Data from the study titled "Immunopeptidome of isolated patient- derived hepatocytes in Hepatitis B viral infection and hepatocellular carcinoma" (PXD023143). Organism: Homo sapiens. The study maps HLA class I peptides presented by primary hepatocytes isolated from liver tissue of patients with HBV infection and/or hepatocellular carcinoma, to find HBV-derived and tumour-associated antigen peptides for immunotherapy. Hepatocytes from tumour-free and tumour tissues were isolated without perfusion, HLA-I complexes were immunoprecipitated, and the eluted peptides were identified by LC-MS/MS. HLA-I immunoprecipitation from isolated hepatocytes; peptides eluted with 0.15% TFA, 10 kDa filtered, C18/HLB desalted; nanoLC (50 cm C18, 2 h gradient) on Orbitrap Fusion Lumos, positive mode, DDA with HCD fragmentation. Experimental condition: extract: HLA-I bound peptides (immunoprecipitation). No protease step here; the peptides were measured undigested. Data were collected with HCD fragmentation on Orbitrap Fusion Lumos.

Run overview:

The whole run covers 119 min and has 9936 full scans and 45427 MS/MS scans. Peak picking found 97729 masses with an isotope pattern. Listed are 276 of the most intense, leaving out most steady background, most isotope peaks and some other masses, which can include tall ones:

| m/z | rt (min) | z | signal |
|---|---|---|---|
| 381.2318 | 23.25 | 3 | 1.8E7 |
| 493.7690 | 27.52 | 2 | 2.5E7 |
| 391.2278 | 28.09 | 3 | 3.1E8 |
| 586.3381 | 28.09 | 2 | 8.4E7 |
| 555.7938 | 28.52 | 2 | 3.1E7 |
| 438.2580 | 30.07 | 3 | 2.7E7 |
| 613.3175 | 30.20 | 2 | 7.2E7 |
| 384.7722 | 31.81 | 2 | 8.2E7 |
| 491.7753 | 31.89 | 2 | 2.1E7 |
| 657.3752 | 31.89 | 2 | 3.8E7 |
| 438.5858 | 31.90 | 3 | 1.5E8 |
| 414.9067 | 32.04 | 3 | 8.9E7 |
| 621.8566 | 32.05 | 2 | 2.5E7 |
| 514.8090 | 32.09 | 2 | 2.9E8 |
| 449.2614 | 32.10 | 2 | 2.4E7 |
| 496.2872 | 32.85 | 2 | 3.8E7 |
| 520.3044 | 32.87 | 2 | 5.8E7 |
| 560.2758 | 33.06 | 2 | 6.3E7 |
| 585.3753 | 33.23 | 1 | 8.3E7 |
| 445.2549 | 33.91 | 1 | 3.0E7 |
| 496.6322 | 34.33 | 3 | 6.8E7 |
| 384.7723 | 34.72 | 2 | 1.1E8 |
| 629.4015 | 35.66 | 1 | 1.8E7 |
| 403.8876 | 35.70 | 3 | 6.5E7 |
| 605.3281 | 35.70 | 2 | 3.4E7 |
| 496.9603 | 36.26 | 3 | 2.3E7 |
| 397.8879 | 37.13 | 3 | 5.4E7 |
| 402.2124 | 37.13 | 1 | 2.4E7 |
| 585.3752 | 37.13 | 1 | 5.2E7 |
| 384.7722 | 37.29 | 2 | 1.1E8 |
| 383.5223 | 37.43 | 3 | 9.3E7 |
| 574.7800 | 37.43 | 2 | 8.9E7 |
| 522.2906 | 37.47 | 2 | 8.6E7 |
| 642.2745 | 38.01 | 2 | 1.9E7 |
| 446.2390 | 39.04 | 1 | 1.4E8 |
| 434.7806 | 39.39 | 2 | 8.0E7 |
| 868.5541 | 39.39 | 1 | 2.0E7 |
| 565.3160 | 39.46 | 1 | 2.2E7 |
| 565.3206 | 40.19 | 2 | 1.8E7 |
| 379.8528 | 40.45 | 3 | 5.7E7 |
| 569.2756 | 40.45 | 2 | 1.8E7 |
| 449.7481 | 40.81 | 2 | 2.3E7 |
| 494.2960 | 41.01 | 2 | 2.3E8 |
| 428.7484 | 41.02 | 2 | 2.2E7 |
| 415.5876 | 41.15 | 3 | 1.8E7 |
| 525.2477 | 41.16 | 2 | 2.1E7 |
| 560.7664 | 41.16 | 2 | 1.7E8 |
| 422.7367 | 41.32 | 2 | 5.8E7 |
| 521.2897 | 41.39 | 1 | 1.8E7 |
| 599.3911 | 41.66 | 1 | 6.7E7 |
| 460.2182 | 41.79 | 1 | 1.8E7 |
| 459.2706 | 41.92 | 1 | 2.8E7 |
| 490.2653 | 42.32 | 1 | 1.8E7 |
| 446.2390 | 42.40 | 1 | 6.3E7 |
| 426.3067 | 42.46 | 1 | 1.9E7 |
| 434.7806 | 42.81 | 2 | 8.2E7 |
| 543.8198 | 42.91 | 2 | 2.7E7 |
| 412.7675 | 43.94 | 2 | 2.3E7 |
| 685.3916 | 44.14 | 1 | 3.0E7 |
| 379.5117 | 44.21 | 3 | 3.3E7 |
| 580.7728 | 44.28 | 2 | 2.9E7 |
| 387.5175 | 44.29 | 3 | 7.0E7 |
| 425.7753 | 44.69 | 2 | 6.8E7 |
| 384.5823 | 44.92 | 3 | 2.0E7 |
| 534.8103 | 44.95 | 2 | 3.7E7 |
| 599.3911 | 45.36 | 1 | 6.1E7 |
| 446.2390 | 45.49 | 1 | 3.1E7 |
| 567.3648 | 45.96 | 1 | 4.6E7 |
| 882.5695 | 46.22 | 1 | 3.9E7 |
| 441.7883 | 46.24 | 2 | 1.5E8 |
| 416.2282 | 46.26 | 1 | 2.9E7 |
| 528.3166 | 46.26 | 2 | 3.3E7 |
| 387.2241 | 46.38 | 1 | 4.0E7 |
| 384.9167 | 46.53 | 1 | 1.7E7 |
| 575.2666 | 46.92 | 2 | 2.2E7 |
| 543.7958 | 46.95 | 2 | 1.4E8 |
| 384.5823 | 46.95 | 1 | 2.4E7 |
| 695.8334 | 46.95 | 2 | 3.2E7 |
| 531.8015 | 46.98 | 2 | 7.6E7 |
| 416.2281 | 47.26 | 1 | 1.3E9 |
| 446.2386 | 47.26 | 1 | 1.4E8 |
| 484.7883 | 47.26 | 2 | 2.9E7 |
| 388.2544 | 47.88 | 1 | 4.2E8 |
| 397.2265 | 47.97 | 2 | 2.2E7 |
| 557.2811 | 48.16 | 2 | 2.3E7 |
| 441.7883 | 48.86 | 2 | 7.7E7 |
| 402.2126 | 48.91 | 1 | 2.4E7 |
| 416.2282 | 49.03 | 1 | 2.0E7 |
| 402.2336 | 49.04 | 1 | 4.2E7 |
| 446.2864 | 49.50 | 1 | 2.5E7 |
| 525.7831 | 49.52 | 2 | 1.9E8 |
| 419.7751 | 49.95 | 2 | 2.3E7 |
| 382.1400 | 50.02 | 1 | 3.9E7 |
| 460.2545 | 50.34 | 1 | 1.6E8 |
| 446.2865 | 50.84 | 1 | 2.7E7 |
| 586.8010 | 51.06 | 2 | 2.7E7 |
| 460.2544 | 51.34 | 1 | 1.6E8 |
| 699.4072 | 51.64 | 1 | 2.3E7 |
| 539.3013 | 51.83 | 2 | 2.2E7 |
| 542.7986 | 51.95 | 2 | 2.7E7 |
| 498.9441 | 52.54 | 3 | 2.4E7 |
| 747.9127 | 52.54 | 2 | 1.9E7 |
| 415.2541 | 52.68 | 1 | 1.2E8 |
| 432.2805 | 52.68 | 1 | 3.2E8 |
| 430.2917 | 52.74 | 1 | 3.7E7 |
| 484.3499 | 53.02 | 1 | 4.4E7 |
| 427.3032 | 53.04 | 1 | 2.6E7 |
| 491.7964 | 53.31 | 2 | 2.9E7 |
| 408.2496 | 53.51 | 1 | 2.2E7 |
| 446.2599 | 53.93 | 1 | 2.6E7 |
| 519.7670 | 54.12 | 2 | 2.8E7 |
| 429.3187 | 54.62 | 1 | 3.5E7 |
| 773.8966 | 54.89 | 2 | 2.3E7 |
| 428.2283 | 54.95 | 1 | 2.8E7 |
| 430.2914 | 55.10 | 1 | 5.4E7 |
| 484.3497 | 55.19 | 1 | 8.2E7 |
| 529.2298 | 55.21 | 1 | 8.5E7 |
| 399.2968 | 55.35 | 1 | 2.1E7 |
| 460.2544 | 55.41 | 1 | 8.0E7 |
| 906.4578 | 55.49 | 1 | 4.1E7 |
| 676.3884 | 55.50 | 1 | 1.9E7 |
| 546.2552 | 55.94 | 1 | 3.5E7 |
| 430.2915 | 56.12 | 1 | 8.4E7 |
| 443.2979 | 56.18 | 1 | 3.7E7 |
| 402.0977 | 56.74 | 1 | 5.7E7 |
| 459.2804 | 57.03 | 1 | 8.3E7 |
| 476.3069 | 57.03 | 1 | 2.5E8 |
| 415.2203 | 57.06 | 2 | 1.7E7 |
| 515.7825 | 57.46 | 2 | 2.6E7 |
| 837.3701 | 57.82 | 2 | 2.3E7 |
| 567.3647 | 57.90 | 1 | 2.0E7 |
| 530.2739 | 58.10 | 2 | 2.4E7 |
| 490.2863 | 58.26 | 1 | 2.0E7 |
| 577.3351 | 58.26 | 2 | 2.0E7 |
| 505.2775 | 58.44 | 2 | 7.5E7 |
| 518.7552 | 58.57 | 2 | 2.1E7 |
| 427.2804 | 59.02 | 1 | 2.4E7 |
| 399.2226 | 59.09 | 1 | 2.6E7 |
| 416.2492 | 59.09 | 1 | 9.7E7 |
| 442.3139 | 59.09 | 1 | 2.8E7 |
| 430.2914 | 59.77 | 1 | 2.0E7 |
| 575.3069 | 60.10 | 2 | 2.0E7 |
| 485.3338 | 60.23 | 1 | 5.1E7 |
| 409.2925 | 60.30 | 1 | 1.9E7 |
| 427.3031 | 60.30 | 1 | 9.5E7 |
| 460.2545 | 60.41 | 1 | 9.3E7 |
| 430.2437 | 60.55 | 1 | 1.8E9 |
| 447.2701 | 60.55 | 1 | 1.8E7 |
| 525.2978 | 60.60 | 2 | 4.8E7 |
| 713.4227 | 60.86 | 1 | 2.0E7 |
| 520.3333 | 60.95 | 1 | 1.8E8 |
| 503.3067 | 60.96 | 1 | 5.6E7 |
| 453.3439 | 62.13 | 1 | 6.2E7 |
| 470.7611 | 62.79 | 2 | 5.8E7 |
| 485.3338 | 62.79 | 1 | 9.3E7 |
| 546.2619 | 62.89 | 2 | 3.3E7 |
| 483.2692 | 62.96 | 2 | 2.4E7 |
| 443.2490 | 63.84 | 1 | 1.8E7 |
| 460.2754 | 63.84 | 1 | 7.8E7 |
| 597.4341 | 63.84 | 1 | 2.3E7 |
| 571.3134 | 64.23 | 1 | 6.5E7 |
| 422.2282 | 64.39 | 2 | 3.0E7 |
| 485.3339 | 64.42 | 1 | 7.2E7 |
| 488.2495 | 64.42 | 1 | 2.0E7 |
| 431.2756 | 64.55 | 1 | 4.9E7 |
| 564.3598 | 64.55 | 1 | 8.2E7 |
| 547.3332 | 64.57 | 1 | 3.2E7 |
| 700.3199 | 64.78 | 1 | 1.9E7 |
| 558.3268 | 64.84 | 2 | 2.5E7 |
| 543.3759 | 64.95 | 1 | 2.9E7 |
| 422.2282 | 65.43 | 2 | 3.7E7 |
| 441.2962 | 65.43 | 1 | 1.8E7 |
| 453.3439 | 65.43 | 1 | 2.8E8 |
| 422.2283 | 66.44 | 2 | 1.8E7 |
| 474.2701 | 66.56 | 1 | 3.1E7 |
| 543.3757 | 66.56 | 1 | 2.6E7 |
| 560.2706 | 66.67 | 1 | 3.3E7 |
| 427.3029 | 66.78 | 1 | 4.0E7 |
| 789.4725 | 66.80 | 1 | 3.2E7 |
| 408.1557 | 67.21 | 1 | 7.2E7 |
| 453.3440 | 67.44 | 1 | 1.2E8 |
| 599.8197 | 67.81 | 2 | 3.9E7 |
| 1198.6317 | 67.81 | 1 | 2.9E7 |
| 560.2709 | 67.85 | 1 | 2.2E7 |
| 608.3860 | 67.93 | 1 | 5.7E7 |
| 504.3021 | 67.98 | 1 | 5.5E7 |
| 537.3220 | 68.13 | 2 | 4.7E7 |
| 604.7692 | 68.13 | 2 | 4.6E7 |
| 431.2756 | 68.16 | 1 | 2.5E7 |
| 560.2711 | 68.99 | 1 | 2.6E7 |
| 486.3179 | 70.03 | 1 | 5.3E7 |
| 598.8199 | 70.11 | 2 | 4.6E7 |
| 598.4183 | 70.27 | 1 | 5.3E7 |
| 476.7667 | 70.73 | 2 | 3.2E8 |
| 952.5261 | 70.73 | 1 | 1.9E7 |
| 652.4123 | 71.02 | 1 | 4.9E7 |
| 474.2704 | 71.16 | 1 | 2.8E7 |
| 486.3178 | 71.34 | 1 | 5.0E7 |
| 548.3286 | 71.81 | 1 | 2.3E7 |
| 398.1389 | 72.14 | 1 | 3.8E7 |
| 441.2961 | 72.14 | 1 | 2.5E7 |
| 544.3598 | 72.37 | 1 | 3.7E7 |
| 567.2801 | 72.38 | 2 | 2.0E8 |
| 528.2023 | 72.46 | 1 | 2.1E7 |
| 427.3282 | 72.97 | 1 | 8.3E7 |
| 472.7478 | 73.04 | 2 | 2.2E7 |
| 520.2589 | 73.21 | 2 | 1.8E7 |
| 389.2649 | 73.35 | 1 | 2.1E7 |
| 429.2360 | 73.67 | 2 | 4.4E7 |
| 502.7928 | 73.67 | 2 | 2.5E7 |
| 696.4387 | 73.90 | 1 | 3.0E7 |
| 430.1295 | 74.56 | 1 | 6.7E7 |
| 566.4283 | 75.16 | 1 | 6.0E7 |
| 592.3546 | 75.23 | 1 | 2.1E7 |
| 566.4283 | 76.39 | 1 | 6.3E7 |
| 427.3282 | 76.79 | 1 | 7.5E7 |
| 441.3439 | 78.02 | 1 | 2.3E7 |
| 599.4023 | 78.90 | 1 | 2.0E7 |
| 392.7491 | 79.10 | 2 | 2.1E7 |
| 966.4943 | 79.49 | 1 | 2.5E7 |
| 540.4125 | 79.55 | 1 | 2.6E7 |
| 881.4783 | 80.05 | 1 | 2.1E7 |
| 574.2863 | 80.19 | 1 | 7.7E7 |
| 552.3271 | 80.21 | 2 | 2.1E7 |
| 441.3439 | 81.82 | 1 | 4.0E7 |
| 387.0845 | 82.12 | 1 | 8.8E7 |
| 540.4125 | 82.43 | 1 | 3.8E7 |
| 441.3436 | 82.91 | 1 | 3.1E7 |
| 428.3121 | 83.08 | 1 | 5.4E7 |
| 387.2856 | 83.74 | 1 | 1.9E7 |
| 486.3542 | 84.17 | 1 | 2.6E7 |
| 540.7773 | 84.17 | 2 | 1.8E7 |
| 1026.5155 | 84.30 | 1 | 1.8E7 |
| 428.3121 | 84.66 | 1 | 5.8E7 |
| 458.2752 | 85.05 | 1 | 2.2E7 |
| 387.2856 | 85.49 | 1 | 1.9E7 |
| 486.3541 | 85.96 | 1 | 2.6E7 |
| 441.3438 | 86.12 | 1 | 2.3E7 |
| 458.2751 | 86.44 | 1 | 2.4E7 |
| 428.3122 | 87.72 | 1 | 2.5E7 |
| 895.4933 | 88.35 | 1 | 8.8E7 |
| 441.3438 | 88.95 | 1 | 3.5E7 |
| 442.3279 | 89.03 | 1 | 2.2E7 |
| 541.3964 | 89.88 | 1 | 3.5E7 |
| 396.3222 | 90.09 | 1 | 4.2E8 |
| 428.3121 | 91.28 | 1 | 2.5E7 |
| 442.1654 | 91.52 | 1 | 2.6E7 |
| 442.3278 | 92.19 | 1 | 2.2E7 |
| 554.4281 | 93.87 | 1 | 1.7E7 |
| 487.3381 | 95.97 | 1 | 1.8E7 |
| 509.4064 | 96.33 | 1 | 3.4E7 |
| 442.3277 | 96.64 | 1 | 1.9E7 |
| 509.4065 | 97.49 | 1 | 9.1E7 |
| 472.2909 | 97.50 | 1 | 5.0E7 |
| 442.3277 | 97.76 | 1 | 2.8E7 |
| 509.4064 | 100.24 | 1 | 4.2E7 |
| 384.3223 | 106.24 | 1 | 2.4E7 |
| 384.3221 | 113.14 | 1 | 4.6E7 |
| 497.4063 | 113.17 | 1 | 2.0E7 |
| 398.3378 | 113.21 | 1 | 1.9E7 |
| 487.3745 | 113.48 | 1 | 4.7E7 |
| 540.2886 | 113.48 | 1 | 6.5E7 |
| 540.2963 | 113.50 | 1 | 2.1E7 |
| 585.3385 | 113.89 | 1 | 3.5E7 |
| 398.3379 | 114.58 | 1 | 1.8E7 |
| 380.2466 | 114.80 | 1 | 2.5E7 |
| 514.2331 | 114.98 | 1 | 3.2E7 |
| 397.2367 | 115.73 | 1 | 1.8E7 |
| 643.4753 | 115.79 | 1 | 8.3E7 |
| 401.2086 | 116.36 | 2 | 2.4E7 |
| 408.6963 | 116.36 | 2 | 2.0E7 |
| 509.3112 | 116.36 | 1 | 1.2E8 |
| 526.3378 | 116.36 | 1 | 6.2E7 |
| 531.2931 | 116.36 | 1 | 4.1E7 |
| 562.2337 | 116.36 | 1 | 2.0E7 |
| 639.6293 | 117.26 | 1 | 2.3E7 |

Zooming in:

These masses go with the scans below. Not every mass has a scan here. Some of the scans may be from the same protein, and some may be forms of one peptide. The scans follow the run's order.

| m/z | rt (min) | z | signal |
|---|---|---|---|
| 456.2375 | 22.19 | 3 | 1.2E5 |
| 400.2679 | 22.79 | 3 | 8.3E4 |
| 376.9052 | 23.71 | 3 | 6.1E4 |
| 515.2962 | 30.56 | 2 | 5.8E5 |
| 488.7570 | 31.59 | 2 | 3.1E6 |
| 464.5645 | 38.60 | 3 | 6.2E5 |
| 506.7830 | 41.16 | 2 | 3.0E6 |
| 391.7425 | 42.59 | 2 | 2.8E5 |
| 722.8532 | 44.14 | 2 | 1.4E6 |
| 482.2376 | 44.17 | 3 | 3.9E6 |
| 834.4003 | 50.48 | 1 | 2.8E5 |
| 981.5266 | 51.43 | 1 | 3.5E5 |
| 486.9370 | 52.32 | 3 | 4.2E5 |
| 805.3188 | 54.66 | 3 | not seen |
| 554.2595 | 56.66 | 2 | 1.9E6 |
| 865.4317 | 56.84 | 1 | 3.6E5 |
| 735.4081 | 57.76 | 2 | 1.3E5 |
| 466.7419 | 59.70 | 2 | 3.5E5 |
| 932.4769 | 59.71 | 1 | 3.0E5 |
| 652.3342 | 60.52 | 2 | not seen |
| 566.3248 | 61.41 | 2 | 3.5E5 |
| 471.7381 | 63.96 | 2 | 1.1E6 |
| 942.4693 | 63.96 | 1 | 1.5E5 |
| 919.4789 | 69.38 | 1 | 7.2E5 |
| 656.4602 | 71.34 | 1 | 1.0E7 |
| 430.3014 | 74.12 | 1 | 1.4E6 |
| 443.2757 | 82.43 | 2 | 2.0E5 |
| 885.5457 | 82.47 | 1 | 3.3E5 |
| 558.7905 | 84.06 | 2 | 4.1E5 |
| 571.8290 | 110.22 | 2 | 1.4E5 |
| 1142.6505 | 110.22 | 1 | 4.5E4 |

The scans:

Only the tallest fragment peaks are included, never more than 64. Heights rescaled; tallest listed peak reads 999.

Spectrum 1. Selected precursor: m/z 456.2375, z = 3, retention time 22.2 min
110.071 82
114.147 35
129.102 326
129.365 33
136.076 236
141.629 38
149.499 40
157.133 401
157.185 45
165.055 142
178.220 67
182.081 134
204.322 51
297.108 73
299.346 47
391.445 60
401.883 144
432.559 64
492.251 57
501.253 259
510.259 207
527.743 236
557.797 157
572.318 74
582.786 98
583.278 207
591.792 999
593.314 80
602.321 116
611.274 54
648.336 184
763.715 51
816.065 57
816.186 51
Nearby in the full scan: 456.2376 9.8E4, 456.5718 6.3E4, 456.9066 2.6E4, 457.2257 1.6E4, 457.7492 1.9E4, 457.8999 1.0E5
ID: ALKTRADKEGDY (99%)
From: Short/branched chain specific acyl-CoA dehydrogenase, mitochondrial (ACADSB, P45954)
Peak assignments: 136.076 [immonium Y]; 157.133 [a_2]; 182.081 [y_1]; 297.108 [y_2]; 432.559 [y_11+++]; 527.743 [y_9++]; 582.786 [y_10-H2O++]; 583.278 [y_10-NH3++]; 591.792 [y_10++]; 593.314 [b_11++]; 611.274 [y_5]; 648.336 [y_11++]

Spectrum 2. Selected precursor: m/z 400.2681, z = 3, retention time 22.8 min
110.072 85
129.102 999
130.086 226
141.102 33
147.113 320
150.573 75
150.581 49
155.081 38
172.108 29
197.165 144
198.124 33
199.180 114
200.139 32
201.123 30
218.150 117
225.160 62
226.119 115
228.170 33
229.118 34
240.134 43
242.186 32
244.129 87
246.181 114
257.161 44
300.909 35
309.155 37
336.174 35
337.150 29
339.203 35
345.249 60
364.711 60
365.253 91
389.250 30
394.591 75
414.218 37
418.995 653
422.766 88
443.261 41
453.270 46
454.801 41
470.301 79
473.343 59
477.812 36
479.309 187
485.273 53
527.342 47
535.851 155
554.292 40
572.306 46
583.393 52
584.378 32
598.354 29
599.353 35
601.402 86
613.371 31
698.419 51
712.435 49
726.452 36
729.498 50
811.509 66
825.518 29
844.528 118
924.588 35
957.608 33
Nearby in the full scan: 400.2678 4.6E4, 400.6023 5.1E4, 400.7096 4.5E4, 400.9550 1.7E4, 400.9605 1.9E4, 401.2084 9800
ID: KILDKQKVVK (99%)
From: cAMP-dependent protein kinase catalytic subunit alpha (PRKACA, P17612) (or a close relative)
Peak assignments: 129.102 [y_1-H2O]; 130.086 [y_1-NH3]; 147.113 [y_1]; 225.160 [b_2-NH3]; 228.170 [y_2-H2O]; 242.186 [b_2]; 246.181 [y_2]; 345.249 [y_3]; 365.253 [y_6++]; 394.591 [precursor-NH3+++]; 422.766 [y_7++]; 453.270 [b_4-NH3]; 470.301 [b_4]; 473.343 [y_4]; 479.309 [y_8++]; 485.273 [int LDKQ]; 527.342 [y_9-NH3++]; 535.851 [y_9++]; 584.378 [y_5-NH3]; 601.402 [y_5]; 726.452 [b_6]; 729.498 [y_6]; 844.528 [y_7]; 957.608 [y_8]

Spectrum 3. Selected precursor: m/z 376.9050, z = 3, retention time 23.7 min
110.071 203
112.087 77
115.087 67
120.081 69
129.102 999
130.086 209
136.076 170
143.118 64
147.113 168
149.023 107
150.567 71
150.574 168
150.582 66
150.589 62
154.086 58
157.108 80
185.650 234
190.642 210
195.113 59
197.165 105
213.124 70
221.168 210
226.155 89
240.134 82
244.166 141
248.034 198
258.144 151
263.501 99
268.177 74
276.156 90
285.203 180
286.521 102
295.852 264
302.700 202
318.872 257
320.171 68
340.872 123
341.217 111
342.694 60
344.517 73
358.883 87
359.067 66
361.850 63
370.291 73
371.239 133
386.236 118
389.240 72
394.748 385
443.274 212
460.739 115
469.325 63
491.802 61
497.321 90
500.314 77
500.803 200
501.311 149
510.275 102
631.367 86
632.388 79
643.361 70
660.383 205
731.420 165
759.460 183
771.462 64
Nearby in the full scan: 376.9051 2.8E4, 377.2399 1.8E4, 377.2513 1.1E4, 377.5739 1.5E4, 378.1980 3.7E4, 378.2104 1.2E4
ID: RKLAYRPPK (99%)
From: Cytochrome c1, heme protein, mitochondrial (CYC1, P08574)
Peak assignments: 112.087 [immonium R-NH3]; 129.102 [y_1-H2O]; 130.086 [y_1-NH3]; 136.076 [immonium Y]; 147.113 [y_1]; 190.642 [b_3-H2O++]; 226.155 [y_2-H2O]; 244.166 [y_2]; 268.177 [b_2-NH3]; 285.203 [b_2]; 341.217 [y_3]; 370.291 [a_3]; 386.236 [b_6-NH3++]; 394.748 [b_6++]; 443.274 [b_7++]; 469.325 [b_4]; 491.802 [b_8++]; 497.321 [y_4]; 632.388 [b_5]; 643.361 [y_5-NH3]; 660.383 [y_5]; 731.420 [y_6]; 771.462 [b_6-NH3]

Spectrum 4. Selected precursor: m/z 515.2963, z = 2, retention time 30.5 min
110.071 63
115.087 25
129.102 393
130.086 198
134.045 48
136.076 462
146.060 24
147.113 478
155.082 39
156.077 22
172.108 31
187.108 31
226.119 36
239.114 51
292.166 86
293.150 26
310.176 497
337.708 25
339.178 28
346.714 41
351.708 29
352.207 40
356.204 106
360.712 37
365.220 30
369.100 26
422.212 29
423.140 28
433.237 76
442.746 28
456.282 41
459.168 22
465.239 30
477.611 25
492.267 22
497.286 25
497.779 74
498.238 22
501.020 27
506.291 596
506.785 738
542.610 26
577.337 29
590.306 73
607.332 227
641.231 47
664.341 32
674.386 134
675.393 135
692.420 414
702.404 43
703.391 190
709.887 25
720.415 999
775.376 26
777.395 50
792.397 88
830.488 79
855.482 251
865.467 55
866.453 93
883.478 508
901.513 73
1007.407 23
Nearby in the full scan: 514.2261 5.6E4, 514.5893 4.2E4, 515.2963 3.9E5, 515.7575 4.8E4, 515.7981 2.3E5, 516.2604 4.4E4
ID: QARPPGIYK (99%)
From: mRNA-capping enzyme (RNGTT, O60942)
Peak assignments: 129.102 [y_1-H2O]; 130.086 [y_1-NH3]; 136.076 [immonium Y]; 147.113 [y_1]; 155.082 [int PG]; 172.108 [a_2]; 292.166 [y_2-H2O]; 293.150 [y_2-NH3]; 310.176 [y_2]; 339.178 [b_3-NH3]; 351.708 [b_7-H2O++]; 356.204 [b_3]; 360.712 [b_7++]; 365.220 [int PPGI]; 433.237 [b_8-H2O++]; 506.291 [precursor-H2O++]; 506.785 [precursor-NH3++]; 577.337 [y_5]; 590.306 [b_6-NH3]; 607.332 [b_6]; 674.386 [y_6]; 692.420 [a_7]; 702.404 [b_7-H2O]; 703.391 [b_7-NH3]; 720.415 [b_7]; 830.488 [y_7]; 855.482 [a_8]; 865.467 [b_8-H2O]; 866.453 [b_8-NH3]; 883.478 [b_8]

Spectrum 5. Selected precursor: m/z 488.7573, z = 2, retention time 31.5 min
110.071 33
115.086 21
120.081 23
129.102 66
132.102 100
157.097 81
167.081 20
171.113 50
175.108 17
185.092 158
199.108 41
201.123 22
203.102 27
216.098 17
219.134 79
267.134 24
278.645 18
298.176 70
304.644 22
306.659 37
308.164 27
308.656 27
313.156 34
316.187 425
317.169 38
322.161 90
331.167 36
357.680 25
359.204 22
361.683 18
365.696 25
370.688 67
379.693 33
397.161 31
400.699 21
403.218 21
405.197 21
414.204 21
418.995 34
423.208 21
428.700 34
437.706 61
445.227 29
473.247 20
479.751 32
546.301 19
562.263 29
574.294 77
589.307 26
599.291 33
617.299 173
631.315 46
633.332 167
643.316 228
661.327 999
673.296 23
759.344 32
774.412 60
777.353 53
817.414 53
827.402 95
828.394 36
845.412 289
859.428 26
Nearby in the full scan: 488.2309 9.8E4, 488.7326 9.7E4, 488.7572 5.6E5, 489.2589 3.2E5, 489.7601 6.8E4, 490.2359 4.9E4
ID: TTRNTSPSL (99%)
From: Three-prime repair exonuclease 1 (TREX1, Q9NSU2)
Peak assignments: 132.102 [y_1]; 175.108 [a_2]; 185.092 [b_2-H2O]; 201.123 [y_2-H2O]; 203.102 [b_2]; 216.098 [int NT]; 219.134 [y_2]; 278.645 [b_5-H2O++]; 298.176 [y_3-H2O]; 316.187 [y_3]; 322.161 [b_6-H2O++]; 331.167 [b_6++]; 359.204 [b_3]; 370.688 [b_7-H2O++]; 379.693 [b_7++]; 403.218 [y_4]; 414.204 [b_8-H2O++]; 423.208 [b_8++]; 473.247 [b_4]; 479.751 [precursor-H2O++]; 546.301 [a_5]; 574.294 [b_5]; 633.332 [a_6]; 643.316 [b_6-H2O]; 661.327 [b_6]; 774.412 [y_7]; 817.414 [a_8]; 827.402 [b_8-H2O]; 845.412 [b_8]

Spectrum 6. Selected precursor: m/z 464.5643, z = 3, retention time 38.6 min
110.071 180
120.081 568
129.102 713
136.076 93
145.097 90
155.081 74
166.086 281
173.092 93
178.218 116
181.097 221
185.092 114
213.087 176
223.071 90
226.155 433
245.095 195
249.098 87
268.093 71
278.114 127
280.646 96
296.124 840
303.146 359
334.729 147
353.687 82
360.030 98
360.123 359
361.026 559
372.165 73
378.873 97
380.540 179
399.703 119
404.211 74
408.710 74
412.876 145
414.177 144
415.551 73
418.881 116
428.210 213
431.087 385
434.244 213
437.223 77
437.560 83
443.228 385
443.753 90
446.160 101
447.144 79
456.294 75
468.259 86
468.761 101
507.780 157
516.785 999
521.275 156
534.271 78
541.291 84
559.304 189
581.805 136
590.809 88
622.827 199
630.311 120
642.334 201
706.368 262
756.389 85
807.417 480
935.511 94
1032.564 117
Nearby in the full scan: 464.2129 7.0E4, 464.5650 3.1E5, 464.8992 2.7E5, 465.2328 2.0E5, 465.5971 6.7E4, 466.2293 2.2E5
ID: M(ox)PDPKTFKQHF (99%)
From: Zinc finger protein 706 (ZNF706, Q9Y5V0)
Peak assignments: 110.071 [immonium H]; 120.081 [immonium F]; 166.086 [y_1]; 181.097 [b_2-CH4SO]; 245.095 [b_2]; 296.124 [b_3-CH4SO]; 303.146 [y_2]; 353.687 [y_5++]; 360.123 [b_3]; 404.211 [y_6++]; 414.177 [y_3-NH3]; 415.551 [y_10+++]; 468.259 [y_7++]; 468.761 [y_7++ isotope]; 507.780 [y_8-H2O++]; 516.785 [y_8++]; 521.275 [b_5-CH4SO]; 541.291 [y_4-H2O]; 559.304 [y_4]; 622.827 [y_10++]; 706.368 [y_5]; 807.417 [y_6]; 935.511 [y_7]; 1032.564 [y_8]

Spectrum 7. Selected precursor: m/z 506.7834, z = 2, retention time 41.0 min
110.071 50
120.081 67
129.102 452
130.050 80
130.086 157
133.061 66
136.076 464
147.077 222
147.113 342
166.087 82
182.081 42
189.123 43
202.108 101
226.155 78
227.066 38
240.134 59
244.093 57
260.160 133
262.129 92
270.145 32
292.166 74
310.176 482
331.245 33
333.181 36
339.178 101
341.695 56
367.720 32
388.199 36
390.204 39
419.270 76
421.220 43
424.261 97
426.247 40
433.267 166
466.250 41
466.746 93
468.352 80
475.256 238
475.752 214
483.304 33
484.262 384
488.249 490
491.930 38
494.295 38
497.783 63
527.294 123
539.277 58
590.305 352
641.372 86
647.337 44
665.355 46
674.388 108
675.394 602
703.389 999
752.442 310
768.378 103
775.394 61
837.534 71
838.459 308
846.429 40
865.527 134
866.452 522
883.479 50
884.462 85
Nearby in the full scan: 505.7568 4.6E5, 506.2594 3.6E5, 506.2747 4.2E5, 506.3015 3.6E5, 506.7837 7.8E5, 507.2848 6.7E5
Relative to scan 4, this peptide measures about 17.03 Da lighter. Recurring here: scan 4's y_1, y_2 and y_6. Moved by the same mass: scan 4's b_3 to 339.178, b_6 to 590.305, b_7 to 703.389, b_8 to 866.452.
ID: (pyro)-QARPPGIYK (98%)
From: mRNA-capping enzyme (RNGTT, O60942)
Peak assignments: 129.102 [y_1-H2O]; 130.086 [y_1-NH3]; 136.076 [immonium Y]; 147.113 [y_1]; 292.166 [y_2-H2O]; 310.176 [y_2]; 339.178 [b_3]; 590.305 [b_6]; 674.388 [y_6]; 675.394 [a_7]; 703.389 [b_7]; 838.459 [a_8]; 866.452 [b_8]

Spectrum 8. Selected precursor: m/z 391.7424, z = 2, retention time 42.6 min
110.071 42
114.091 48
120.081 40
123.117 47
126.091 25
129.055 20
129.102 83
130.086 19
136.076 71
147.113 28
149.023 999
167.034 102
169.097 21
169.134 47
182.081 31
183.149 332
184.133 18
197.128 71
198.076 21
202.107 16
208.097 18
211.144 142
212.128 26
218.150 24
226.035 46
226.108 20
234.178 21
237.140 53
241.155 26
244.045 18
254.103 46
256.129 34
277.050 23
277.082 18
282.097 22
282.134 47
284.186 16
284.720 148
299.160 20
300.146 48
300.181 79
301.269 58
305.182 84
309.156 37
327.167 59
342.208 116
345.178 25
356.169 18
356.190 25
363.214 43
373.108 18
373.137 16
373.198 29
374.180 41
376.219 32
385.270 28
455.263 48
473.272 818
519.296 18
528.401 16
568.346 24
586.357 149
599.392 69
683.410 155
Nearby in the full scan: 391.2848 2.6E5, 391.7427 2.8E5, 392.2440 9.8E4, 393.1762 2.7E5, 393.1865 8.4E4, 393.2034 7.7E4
ID: VPLPASAK (99%)
From: Tapasin (TAPBP, O15533)
Peak assignments: 129.102 [y_1-H2O]; 130.086 [y_1-NH3]; 147.113 [y_1]; 169.134 [a_2]; 197.128 [b_2]; 218.150 [y_2]; 237.140 [y_5++]; 256.129 [int PAS]; 305.182 [y_3]; 327.167 [int PASA]; 342.208 [y_7++]; 376.219 [y_4]; 455.263 [y_5-H2O]; 473.272 [y_5]; 568.346 [y_6-H2O]; 586.357 [y_6]; 683.410 [y_7]

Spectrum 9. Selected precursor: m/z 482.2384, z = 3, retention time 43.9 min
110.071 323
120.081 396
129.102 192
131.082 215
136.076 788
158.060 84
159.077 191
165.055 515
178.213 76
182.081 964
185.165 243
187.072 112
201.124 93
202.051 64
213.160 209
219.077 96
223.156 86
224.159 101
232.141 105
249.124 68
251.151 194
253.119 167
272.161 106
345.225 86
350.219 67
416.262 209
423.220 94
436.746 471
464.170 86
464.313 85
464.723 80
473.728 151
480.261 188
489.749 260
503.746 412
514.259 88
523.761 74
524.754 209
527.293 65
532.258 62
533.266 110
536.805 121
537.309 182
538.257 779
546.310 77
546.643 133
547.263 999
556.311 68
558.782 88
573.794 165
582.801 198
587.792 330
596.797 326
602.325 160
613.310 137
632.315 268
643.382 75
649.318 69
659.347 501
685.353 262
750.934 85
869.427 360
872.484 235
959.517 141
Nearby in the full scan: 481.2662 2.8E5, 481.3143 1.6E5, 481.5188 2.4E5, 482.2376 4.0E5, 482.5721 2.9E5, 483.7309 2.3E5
ID: FPRPDQQHSVAY (98%)
From: Cholesteryl ester transfer protein (CETP, P11597)
Peak assignments: 110.071 [immonium H]; 120.081 [immonium F]; 136.076 [immonium Y]; 182.081 [y_1]; 253.119 [y_2]; 503.746 [b_8++]; 538.257 [b_9-H2O++]; 547.263 [b_9++]; 587.792 [b_10-H2O++]; 596.797 [b_10++]; 613.310 [b_5]; 632.315 [b_11++]; 649.318 [y_11++]; 869.427 [b_7]

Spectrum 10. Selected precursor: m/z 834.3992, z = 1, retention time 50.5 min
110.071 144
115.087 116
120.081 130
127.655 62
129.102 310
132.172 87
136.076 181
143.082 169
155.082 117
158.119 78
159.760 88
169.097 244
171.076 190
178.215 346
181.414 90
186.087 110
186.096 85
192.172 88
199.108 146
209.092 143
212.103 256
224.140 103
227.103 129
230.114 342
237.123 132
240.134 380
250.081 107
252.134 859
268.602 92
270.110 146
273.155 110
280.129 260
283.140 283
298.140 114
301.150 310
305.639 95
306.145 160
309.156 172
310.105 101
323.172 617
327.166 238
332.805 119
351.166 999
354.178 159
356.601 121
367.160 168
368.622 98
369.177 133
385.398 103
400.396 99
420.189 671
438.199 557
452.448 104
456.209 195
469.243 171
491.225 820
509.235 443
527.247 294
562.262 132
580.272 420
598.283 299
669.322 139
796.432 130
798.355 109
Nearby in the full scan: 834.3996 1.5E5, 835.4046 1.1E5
ID: EPAASAAAF (99%)
From: Zinc finger protein 281 (ZNF281, Q9Y2X9)
Peak assignments: 120.081 [immonium F]; 199.108 [a_2]; 212.103 [int AAS-H2O]; 227.103 [b_2]; 230.114 [int AAS]; 237.123 [y_2]; 240.134 [int PAA]; 298.140 [b_3]; 301.150 [int AASA]; 327.166 [int PAAS]; 351.166 [b_4-H2O]; 369.177 [b_4]; 438.199 [b_5-H2O]; 456.209 [b_5]; 469.243 [int PAASAA]; 509.235 [b_6-H2O]; 527.247 [b_6]; 580.272 [b_7-H2O]; 598.283 [b_7]; 669.322 [b_8]

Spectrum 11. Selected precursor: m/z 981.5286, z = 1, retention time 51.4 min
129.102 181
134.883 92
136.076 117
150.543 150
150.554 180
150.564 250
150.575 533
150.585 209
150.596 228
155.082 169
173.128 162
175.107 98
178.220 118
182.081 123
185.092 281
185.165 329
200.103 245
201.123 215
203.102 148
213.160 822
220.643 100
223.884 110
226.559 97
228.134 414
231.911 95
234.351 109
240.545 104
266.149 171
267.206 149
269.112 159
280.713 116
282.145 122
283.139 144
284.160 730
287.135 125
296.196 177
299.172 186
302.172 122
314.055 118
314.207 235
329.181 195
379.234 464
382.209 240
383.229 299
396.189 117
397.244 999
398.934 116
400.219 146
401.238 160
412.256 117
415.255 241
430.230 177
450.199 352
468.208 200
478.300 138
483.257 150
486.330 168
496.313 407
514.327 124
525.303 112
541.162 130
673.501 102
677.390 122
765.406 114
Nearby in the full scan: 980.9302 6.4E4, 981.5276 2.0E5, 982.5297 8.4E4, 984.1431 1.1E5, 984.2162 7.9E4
ID: IVTTVQASY (95%)
From: Cholesteryl ester transfer protein (CETP, P11597)
Peak assignments: 136.076 [immonium Y]; 182.081 [y_1]; 185.165 [a_2]; 213.160 [b_2]; 269.112 [y_2]; 284.160 [int VTT-H2O]; 287.135 [int QAS]; 299.172 [int VQA]; 302.172 [int VTT]; 314.207 [b_3]; 329.181 [int TVQ]; 397.244 [b_4-H2O]; 400.219 [int TVQA]; 401.238 [int VTTV]; 415.255 [b_4]; 430.230 [int TTVQ]; 450.199 [y_4-H2O]; 468.208 [y_4]; 486.330 [a_5]; 496.313 [b_5-H2O]; 514.327 [b_5]

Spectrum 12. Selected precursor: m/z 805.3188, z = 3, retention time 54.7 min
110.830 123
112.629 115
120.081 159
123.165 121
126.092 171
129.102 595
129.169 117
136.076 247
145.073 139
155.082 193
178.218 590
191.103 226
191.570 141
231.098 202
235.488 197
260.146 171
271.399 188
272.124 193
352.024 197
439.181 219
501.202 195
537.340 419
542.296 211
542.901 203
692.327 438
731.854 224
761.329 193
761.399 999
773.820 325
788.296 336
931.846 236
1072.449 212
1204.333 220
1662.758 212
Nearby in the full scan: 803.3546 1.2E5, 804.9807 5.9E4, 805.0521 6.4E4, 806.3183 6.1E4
ID: no peptide assigned

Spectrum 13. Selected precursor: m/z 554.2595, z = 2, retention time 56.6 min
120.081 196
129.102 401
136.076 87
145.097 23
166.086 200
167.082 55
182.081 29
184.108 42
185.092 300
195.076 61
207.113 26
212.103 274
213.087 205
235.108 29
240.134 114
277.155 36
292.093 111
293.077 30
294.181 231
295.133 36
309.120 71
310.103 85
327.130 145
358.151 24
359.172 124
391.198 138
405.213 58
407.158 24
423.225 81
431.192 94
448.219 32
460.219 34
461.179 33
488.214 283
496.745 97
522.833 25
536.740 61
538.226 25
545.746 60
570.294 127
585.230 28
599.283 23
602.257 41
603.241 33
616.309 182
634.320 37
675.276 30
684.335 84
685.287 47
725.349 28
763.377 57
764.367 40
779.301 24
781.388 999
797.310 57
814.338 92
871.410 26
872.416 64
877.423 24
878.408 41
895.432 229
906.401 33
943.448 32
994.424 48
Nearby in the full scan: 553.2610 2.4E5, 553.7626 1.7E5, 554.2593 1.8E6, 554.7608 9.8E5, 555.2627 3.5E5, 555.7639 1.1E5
ID: DPNPNFEKF (99%)
From: Thiol S-methyltransferase TMT1A (TMT1A, Q9H8H3)
Peak assignments: 120.081 [immonium F]; 166.086 [y_1]; 184.108 [int PN-CO]; 185.092 [a_2]; 195.076 [b_2-H2O]; 212.103 [int PN]; 213.087 [b_2]; 277.155 [y_2-NH3]; 294.181 [y_2]; 309.120 [b_3-H2O]; 310.103 [b_3-NH3]; 327.130 [b_3]; 359.172 [int PNF]; 391.198 [y_6++]; 405.213 [y_3-H2O]; 407.158 [b_4-NH3]; 423.225 [y_3]; 448.219 [y_7++]; 488.214 [int PNFE]; 496.745 [y_8++]; 538.226 [b_5]; 545.746 [precursor-NH3++]; 570.294 [y_4]; 616.309 [int PNFEK]; 684.335 [y_5]; 763.377 [y_6-H2O]; 764.367 [y_6-NH3]; 781.388 [y_6]; 797.310 [b_7-NH3]; 814.338 [b_7]; 877.423 [y_7-H2O]; 878.408 [y_7-NH3]; 895.432 [y_7]

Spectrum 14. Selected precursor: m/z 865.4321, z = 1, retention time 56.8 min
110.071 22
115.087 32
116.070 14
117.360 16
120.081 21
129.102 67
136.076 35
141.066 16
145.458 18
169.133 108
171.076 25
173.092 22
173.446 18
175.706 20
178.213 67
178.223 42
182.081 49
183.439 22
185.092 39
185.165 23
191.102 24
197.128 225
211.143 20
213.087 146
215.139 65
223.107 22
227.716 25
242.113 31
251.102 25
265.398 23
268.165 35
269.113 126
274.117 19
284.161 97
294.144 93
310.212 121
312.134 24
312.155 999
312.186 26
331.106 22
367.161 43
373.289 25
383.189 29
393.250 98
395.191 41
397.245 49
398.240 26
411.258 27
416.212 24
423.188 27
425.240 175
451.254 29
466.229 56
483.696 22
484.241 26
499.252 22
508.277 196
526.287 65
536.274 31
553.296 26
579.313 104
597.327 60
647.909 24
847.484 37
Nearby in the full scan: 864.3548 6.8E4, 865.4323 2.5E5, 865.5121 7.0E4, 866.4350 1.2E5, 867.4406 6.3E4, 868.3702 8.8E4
ID: DPVITASY (99%)
From: Cholesteryl ester transfer protein (CETP, P11597)
Peak assignments: 136.076 [immonium Y]; 169.133 [int PV-CO]; 173.092 [int TA]; 182.081 [y_1]; 185.092 [a_2]; 197.128 [int PV]; 213.087 [b_2]; 215.139 [int IT]; 251.102 [y_2-H2O]; 269.113 [y_2]; 284.161 [a_3]; 310.212 [int PVI]; 312.155 [b_3]; 397.245 [a_4]; 411.258 [int PVIT]; 423.188 [y_4-H2O]; 425.240 [b_4]; 508.277 [b_5-H2O]; 526.287 [b_5]; 536.274 [y_5-H2O]; 579.313 [b_6-H2O]; 597.327 [b_6]

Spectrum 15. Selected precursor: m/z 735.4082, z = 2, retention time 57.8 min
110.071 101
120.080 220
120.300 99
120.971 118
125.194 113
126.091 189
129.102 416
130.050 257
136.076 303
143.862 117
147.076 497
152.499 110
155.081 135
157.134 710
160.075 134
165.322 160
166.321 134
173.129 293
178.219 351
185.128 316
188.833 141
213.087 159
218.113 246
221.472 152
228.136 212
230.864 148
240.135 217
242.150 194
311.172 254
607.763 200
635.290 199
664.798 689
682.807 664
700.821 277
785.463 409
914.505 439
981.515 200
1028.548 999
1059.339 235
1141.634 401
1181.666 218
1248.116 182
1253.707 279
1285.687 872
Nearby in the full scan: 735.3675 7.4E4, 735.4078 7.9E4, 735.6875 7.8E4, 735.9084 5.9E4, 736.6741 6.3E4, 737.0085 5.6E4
ID: AIGSLNEGRIGIAAQ (99%)
From: Short/branched chain specific acyl-CoA dehydrogenase, mitochondrial (ACADSB, P45954)
Peak assignments: 130.050 [y_1-NH3]; 147.076 [y_1]; 157.134 [a_2]; 185.128 [b_2]; 218.113 [y_2]; 228.136 [int LN]; 242.150 [b_3]; 311.172 [b_4-H2O]; 785.463 [y_8]; 914.505 [y_9]; 1028.548 [y_10]; 1141.634 [y_11]; 1181.666 [b_12]; 1285.687 [y_13]

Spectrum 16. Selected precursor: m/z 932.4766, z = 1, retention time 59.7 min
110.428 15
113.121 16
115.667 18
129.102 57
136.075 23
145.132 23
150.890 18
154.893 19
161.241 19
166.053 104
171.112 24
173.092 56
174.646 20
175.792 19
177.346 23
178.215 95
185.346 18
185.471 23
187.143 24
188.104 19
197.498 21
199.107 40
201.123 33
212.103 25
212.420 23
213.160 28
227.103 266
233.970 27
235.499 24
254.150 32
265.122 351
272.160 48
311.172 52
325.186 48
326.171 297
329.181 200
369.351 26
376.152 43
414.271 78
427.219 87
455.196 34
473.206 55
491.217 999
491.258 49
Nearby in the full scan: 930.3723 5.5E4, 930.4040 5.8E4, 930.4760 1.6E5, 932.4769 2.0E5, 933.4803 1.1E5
ID: TAVGIPEVM(ox) (99%)
From: Cholesteryl ester transfer protein (CETP, P11597)
Peak assignments: 166.053 [y_1]; 171.112 [int AV]; 173.092 [b_2]; 199.107 [int PE-CO]; 201.123 [y_2-CH4SO]; 227.103 [int PE]; 265.122 [y_2]; 272.160 [b_3]; 311.172 [b_4-H2O]; 326.171 [int PEV]; 329.181 [b_4]; 376.152 [y_3-H2O]; 427.219 [y_4-CH4SO]; 473.206 [y_4-H2O]; 491.217 [y_4]

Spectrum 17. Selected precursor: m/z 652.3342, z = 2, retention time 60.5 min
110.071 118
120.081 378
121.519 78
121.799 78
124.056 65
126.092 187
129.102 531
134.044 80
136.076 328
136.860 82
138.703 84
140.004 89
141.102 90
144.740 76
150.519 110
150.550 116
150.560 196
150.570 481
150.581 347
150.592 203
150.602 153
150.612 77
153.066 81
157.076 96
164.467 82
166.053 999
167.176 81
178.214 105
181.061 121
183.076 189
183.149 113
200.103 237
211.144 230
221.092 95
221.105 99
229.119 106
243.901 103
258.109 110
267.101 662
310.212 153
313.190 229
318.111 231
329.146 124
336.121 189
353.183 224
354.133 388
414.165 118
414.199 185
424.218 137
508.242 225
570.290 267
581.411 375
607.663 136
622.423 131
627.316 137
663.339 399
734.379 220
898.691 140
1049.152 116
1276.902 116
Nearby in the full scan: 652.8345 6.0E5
ID: AQEQIAPLVSTM(ox) (99%)
From: Short/branched chain specific acyl-CoA dehydrogenase, mitochondrial (ACADSB, P45954)
Peak assignments: 166.053 [y_1]; 183.076 [b_2-NH3]; 200.103 [b_2]; 267.101 [y_2]; 310.212 [int PLV]; 313.190 [int QIA]; 329.146 [b_3]; 336.121 [y_3-H2O]; 354.133 [y_3]; 570.290 [b_5]; 663.339 [y_6]; 734.379 [y_7]

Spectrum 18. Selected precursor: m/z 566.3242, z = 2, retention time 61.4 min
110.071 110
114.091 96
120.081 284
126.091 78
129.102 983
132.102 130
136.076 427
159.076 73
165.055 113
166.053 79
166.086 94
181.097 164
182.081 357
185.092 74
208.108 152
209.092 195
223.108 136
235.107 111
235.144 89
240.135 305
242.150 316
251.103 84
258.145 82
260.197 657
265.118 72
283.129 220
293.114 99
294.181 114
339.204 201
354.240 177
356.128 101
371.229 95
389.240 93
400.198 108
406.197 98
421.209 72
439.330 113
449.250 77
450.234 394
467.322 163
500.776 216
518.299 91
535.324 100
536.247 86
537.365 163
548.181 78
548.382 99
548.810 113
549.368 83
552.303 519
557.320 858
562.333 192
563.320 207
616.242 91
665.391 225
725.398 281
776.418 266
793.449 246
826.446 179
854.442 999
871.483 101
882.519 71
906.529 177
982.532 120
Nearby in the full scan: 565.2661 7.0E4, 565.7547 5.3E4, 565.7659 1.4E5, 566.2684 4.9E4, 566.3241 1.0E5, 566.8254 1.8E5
ID: QPIQIYEKI (99%)
From: cAMP-dependent protein kinase catalytic subunit alpha (PRKACA, P17612) (or a close relative)
Peak assignments: 114.091 [y_1-H2O]; 132.102 [y_1]; 136.076 [immonium Y]; 208.108 [b_2-H2O]; 209.092 [b_2-NH3]; 240.135 [int EK-H2O]; 242.150 [int IQ]; 258.145 [int EK]; 260.197 [y_2]; 265.118 [int YE-CO]; 293.114 [int YE]; 339.204 [b_3]; 371.229 [y_3-H2O]; 389.240 [y_3]; 406.197 [int IYE]; 421.209 [int YEK]; 449.250 [b_4-H2O]; 450.234 [b_4-NH3]; 500.776 [b_8++]; 518.299 [int IQIY]; 552.303 [y_4]; 557.320 [precursor-H2O++]; 562.333 [b_5-H2O]; 563.320 [b_5-NH3]; 665.391 [y_5]; 725.398 [b_6-H2O]; 776.418 [y_6-NH3]; 793.449 [y_6]; 854.442 [b_7-H2O]; 906.529 [y_7]; 982.532 [b_8-H2O]

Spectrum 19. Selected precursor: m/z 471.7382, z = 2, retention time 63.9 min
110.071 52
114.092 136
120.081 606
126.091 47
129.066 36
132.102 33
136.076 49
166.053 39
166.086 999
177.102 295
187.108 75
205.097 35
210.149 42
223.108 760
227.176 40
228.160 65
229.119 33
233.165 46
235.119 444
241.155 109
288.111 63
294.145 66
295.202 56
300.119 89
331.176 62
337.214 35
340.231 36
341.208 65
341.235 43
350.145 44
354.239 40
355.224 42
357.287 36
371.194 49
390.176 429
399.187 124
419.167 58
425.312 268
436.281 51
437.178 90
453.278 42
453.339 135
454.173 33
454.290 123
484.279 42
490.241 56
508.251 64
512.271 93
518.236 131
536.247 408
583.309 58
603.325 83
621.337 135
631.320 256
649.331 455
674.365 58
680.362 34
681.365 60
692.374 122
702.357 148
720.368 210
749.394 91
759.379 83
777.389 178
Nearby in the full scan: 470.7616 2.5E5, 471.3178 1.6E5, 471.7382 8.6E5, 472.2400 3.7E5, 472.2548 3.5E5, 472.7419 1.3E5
ID: HPSDVLAGF (99%)
From: Phospholipid phosphatase 3 (PLPP3, O14495)
Peak assignments: 110.071 [immonium H]; 120.081 [immonium F]; 129.066 [int AG]; 166.086 [y_1]; 205.097 [y_2-H2O]; 223.108 [y_2]; 235.119 [b_2]; 294.145 [y_3]; 300.119 [int PSD]; 399.187 [int PSDV]; 419.167 [b_4-H2O]; 437.178 [b_4]; 508.251 [a_5]; 512.271 [int PSDVL]; 518.236 [b_5-H2O]; 536.247 [b_5]; 583.309 [int PSDVLA]; 621.337 [a_6]; 631.320 [b_6-H2O]; 649.331 [b_6]; 692.374 [a_7]; 702.357 [b_7-H2O]; 720.368 [b_7]; 749.394 [a_8]; 759.379 [b_8-H2O]; 777.389 [b_8]

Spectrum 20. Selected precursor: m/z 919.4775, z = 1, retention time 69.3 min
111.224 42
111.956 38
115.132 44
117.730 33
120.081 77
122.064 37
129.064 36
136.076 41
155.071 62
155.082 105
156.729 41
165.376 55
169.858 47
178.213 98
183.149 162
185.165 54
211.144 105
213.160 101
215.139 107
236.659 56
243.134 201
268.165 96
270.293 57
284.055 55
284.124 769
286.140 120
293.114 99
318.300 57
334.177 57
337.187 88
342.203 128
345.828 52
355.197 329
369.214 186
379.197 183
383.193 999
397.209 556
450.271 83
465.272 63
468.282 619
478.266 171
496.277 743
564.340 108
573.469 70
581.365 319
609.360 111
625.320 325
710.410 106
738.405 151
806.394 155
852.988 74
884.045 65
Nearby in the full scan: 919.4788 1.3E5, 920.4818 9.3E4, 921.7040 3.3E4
ID: LPGEVLEY (99%)
From: F-box only protein 21 (FBXO21, O94952)
Peak assignments: 136.076 [immonium Y]; 183.149 [a_2]; 211.144 [b_2]; 268.165 [b_3]; 284.124 [int PGE]; 286.140 [int GEV]; 293.114 [y_2-H2O]; 342.203 [int EVL]; 369.214 [a_4]; 379.197 [b_4-H2O]; 383.193 [int PGEV]; 397.209 [b_4]; 468.282 [a_5]; 478.266 [b_5-H2O]; 496.277 [b_5]; 581.365 [a_6]; 609.360 [b_6]; 625.320 [int PGEVLE]; 710.410 [a_7]; 738.405 [b_7]; 806.394 [y_7]

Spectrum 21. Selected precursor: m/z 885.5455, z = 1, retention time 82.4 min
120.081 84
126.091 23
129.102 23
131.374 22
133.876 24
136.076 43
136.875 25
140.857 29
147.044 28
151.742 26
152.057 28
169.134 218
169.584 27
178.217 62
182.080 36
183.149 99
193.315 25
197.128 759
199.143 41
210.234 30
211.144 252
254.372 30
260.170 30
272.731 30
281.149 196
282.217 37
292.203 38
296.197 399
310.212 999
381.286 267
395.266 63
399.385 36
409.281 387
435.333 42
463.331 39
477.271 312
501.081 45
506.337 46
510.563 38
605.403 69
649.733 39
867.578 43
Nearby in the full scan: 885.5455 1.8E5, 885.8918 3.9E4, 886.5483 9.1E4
ID: VPIVPVVY (99%)
From: 1-acyl-sn-glycerol-3-phosphate acyltransferase beta (AGPAT2, O15120)
Peak assignments: 136.076 [immonium Y]; 169.134 [a_2]; 182.080 [y_1]; 183.149 [int PI-CO]; 197.128 [b_2]; 199.143 [int VV]; 211.144 [int PI]; 281.149 [y_2]; 282.217 [a_3]; 296.197 [int VPV]; 310.212 [b_3]; 381.286 [a_4]; 395.266 [int VPVV]; 409.281 [b_4]; 477.271 [y_4]; 506.337 [b_5]; 605.403 [b_6]

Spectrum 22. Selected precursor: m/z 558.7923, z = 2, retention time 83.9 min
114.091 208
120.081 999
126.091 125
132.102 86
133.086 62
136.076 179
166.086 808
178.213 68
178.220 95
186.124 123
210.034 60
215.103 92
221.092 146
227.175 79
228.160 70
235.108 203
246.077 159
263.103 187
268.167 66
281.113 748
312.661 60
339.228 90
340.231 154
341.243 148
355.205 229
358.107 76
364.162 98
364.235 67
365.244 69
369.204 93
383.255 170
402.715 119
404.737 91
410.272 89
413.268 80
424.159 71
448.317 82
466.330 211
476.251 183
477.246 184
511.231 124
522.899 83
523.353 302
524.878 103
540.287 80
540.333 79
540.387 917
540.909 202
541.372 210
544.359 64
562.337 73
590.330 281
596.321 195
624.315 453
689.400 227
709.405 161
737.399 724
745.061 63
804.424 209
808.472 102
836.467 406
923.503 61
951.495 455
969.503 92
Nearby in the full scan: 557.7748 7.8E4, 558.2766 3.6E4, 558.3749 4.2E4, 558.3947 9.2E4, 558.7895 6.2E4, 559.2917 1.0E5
ID: FPEHLLVDF (99%)
From: Cholesteryl ester transfer protein (CETP, P11597)
Peak assignments: 120.081 [immonium F]; 166.086 [y_1]; 215.103 [int VD]; 227.175 [int LL]; 263.103 [y_2-H2O]; 281.113 [y_2]; 312.661 [b_5++]; 364.162 [int PEH]; 364.235 [int HLL]; 369.204 [b_6++]; 476.251 [b_8++]; 477.246 [int PEHL]; 511.231 [b_4]; 590.330 [int PEHLL]; 596.321 [a_5]; 624.315 [b_5]; 689.400 [int PEHLLV]; 709.405 [a_6]; 737.399 [b_6]; 808.472 [a_7]; 836.467 [b_7]; 923.503 [a_8]; 951.495 [b_8]; 969.503 [y_8]

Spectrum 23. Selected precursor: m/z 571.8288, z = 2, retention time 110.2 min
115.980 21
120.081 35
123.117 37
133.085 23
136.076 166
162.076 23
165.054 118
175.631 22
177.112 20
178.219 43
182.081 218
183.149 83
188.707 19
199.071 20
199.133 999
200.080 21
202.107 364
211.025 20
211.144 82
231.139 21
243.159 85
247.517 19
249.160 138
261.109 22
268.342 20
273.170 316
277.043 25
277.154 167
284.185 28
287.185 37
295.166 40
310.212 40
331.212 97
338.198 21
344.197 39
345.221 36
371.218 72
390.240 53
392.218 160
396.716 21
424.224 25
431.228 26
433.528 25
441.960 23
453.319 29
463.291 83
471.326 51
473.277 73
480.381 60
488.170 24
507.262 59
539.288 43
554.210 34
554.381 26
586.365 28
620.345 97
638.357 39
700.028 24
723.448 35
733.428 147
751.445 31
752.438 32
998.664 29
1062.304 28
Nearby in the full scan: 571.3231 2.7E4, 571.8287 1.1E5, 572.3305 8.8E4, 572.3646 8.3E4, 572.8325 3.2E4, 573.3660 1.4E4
ID: IYILTFPLY (99%)
From: Thiol S-methyltransferase TMT1A (TMT1A, Q9H8H3)
Peak assignments: 120.081 [immonium F]; 136.076 [immonium Y]; 182.081 [y_1]; 249.160 [a_2]; 277.154 [b_2]; 295.166 [y_2]; 390.240 [b_3]; 392.218 [y_3]; 539.288 [y_4]; 586.365 [b_5-H2O]; 723.448 [a_6]; 733.428 [b_6-H2O]; 751.445 [b_6]

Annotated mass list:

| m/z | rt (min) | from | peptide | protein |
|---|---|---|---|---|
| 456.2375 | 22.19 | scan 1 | ALKTRADKEGDY | ACADSB |
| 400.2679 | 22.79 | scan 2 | KILDKQKVVK | PRKACA (or a close relative) |
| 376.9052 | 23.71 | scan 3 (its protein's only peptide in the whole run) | RKLAYRPPK | CYC1 (rests on one peptide) |
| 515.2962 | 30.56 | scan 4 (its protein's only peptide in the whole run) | QARPPGIYK | RNGTT (rests on one peptide) |
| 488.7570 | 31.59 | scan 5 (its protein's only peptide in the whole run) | TTRNTSPSL | TREX1 (rests on one peptide) |
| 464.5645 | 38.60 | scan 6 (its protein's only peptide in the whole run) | M(ox)PDPKTFKQHF | ZNF706 (rests on one peptide) |
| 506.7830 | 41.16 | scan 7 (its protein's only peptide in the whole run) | (pyro)-QARPPGIYK | RNGTT (rests on one peptide) |
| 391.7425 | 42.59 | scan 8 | VPLPASAK | TAPBP |
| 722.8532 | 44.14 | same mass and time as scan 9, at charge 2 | FPRPDQQHSVAY | CETP |
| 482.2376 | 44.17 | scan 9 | FPRPDQQHSVAY | CETP |
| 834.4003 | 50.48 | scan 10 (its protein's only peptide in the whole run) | EPAASAAAF | ZNF281 (rests on one peptide) |
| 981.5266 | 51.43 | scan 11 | IVTTVQASY | CETP |
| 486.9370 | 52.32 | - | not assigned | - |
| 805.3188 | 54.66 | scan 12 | not assigned | - |
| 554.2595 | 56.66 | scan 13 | DPNPNFEKF | TMT1A |
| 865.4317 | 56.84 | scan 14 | DPVITASY | CETP |
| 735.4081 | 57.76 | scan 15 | AIGSLNEGRIGIAAQ | ACADSB |
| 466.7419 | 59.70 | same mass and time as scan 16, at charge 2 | TAVGIPEVM(ox) | CETP |
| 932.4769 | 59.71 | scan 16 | TAVGIPEVM(ox) | CETP |
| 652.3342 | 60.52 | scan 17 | AQEQIAPLVSTM(ox) | ACADSB |
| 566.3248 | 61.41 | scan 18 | QPIQIYEKI | PRKACA (or a close relative) |
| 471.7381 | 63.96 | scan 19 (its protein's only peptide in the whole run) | HPSDVLAGF | PLPP3 (rests on one peptide) |
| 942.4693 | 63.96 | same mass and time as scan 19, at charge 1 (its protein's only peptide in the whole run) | HPSDVLAGF | PLPP3 (rests on one peptide) |
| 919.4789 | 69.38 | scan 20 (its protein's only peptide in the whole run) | LPGEVLEY | FBXO21 (rests on one peptide) |
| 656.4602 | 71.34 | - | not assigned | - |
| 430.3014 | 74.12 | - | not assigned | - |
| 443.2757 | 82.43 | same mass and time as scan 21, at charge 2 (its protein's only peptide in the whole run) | VPIVPVVY | AGPAT2 (rests on one peptide) |
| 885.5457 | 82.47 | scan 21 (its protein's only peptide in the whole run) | VPIVPVVY | AGPAT2 (rests on one peptide) |
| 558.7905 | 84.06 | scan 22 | FPEHLLVDF | CETP |
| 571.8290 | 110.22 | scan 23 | IYILTFPLY | TMT1A |
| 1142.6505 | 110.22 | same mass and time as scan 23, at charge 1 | IYILTFPLY | TMT1A |

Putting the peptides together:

- Scans 1, 15 and 17: 3 peptides of Short/branched chain specific acyl-CoA dehydrogenase, mitochondrial (ACADSB, P45954). These scans cover residues 72-83, 187-198 and 286-300 of its 432 residues.
- Scans 2 and 18: 2 peptides of cAMP-dependent protein kinase catalytic subunit alpha (PRKACA, P17612). These scans cover residues 73-82 and 243-251 of its 351 residues. Each could also come from a close relative.
- Scans 9, 11, 14, 16 and 22: 5 peptides of Cholesteryl ester transfer protein (CETP, P11597). These scans cover residues 237-244, 367-378, 384-392, 431-439 and 480-488 of its 493 residues.
- Scans 13 and 23: 2 peptides of Thiol S-methyltransferase TMT1A (TMT1A, Q9H8H3). These scans cover residues 12-20 and 98-106 of its 244 residues.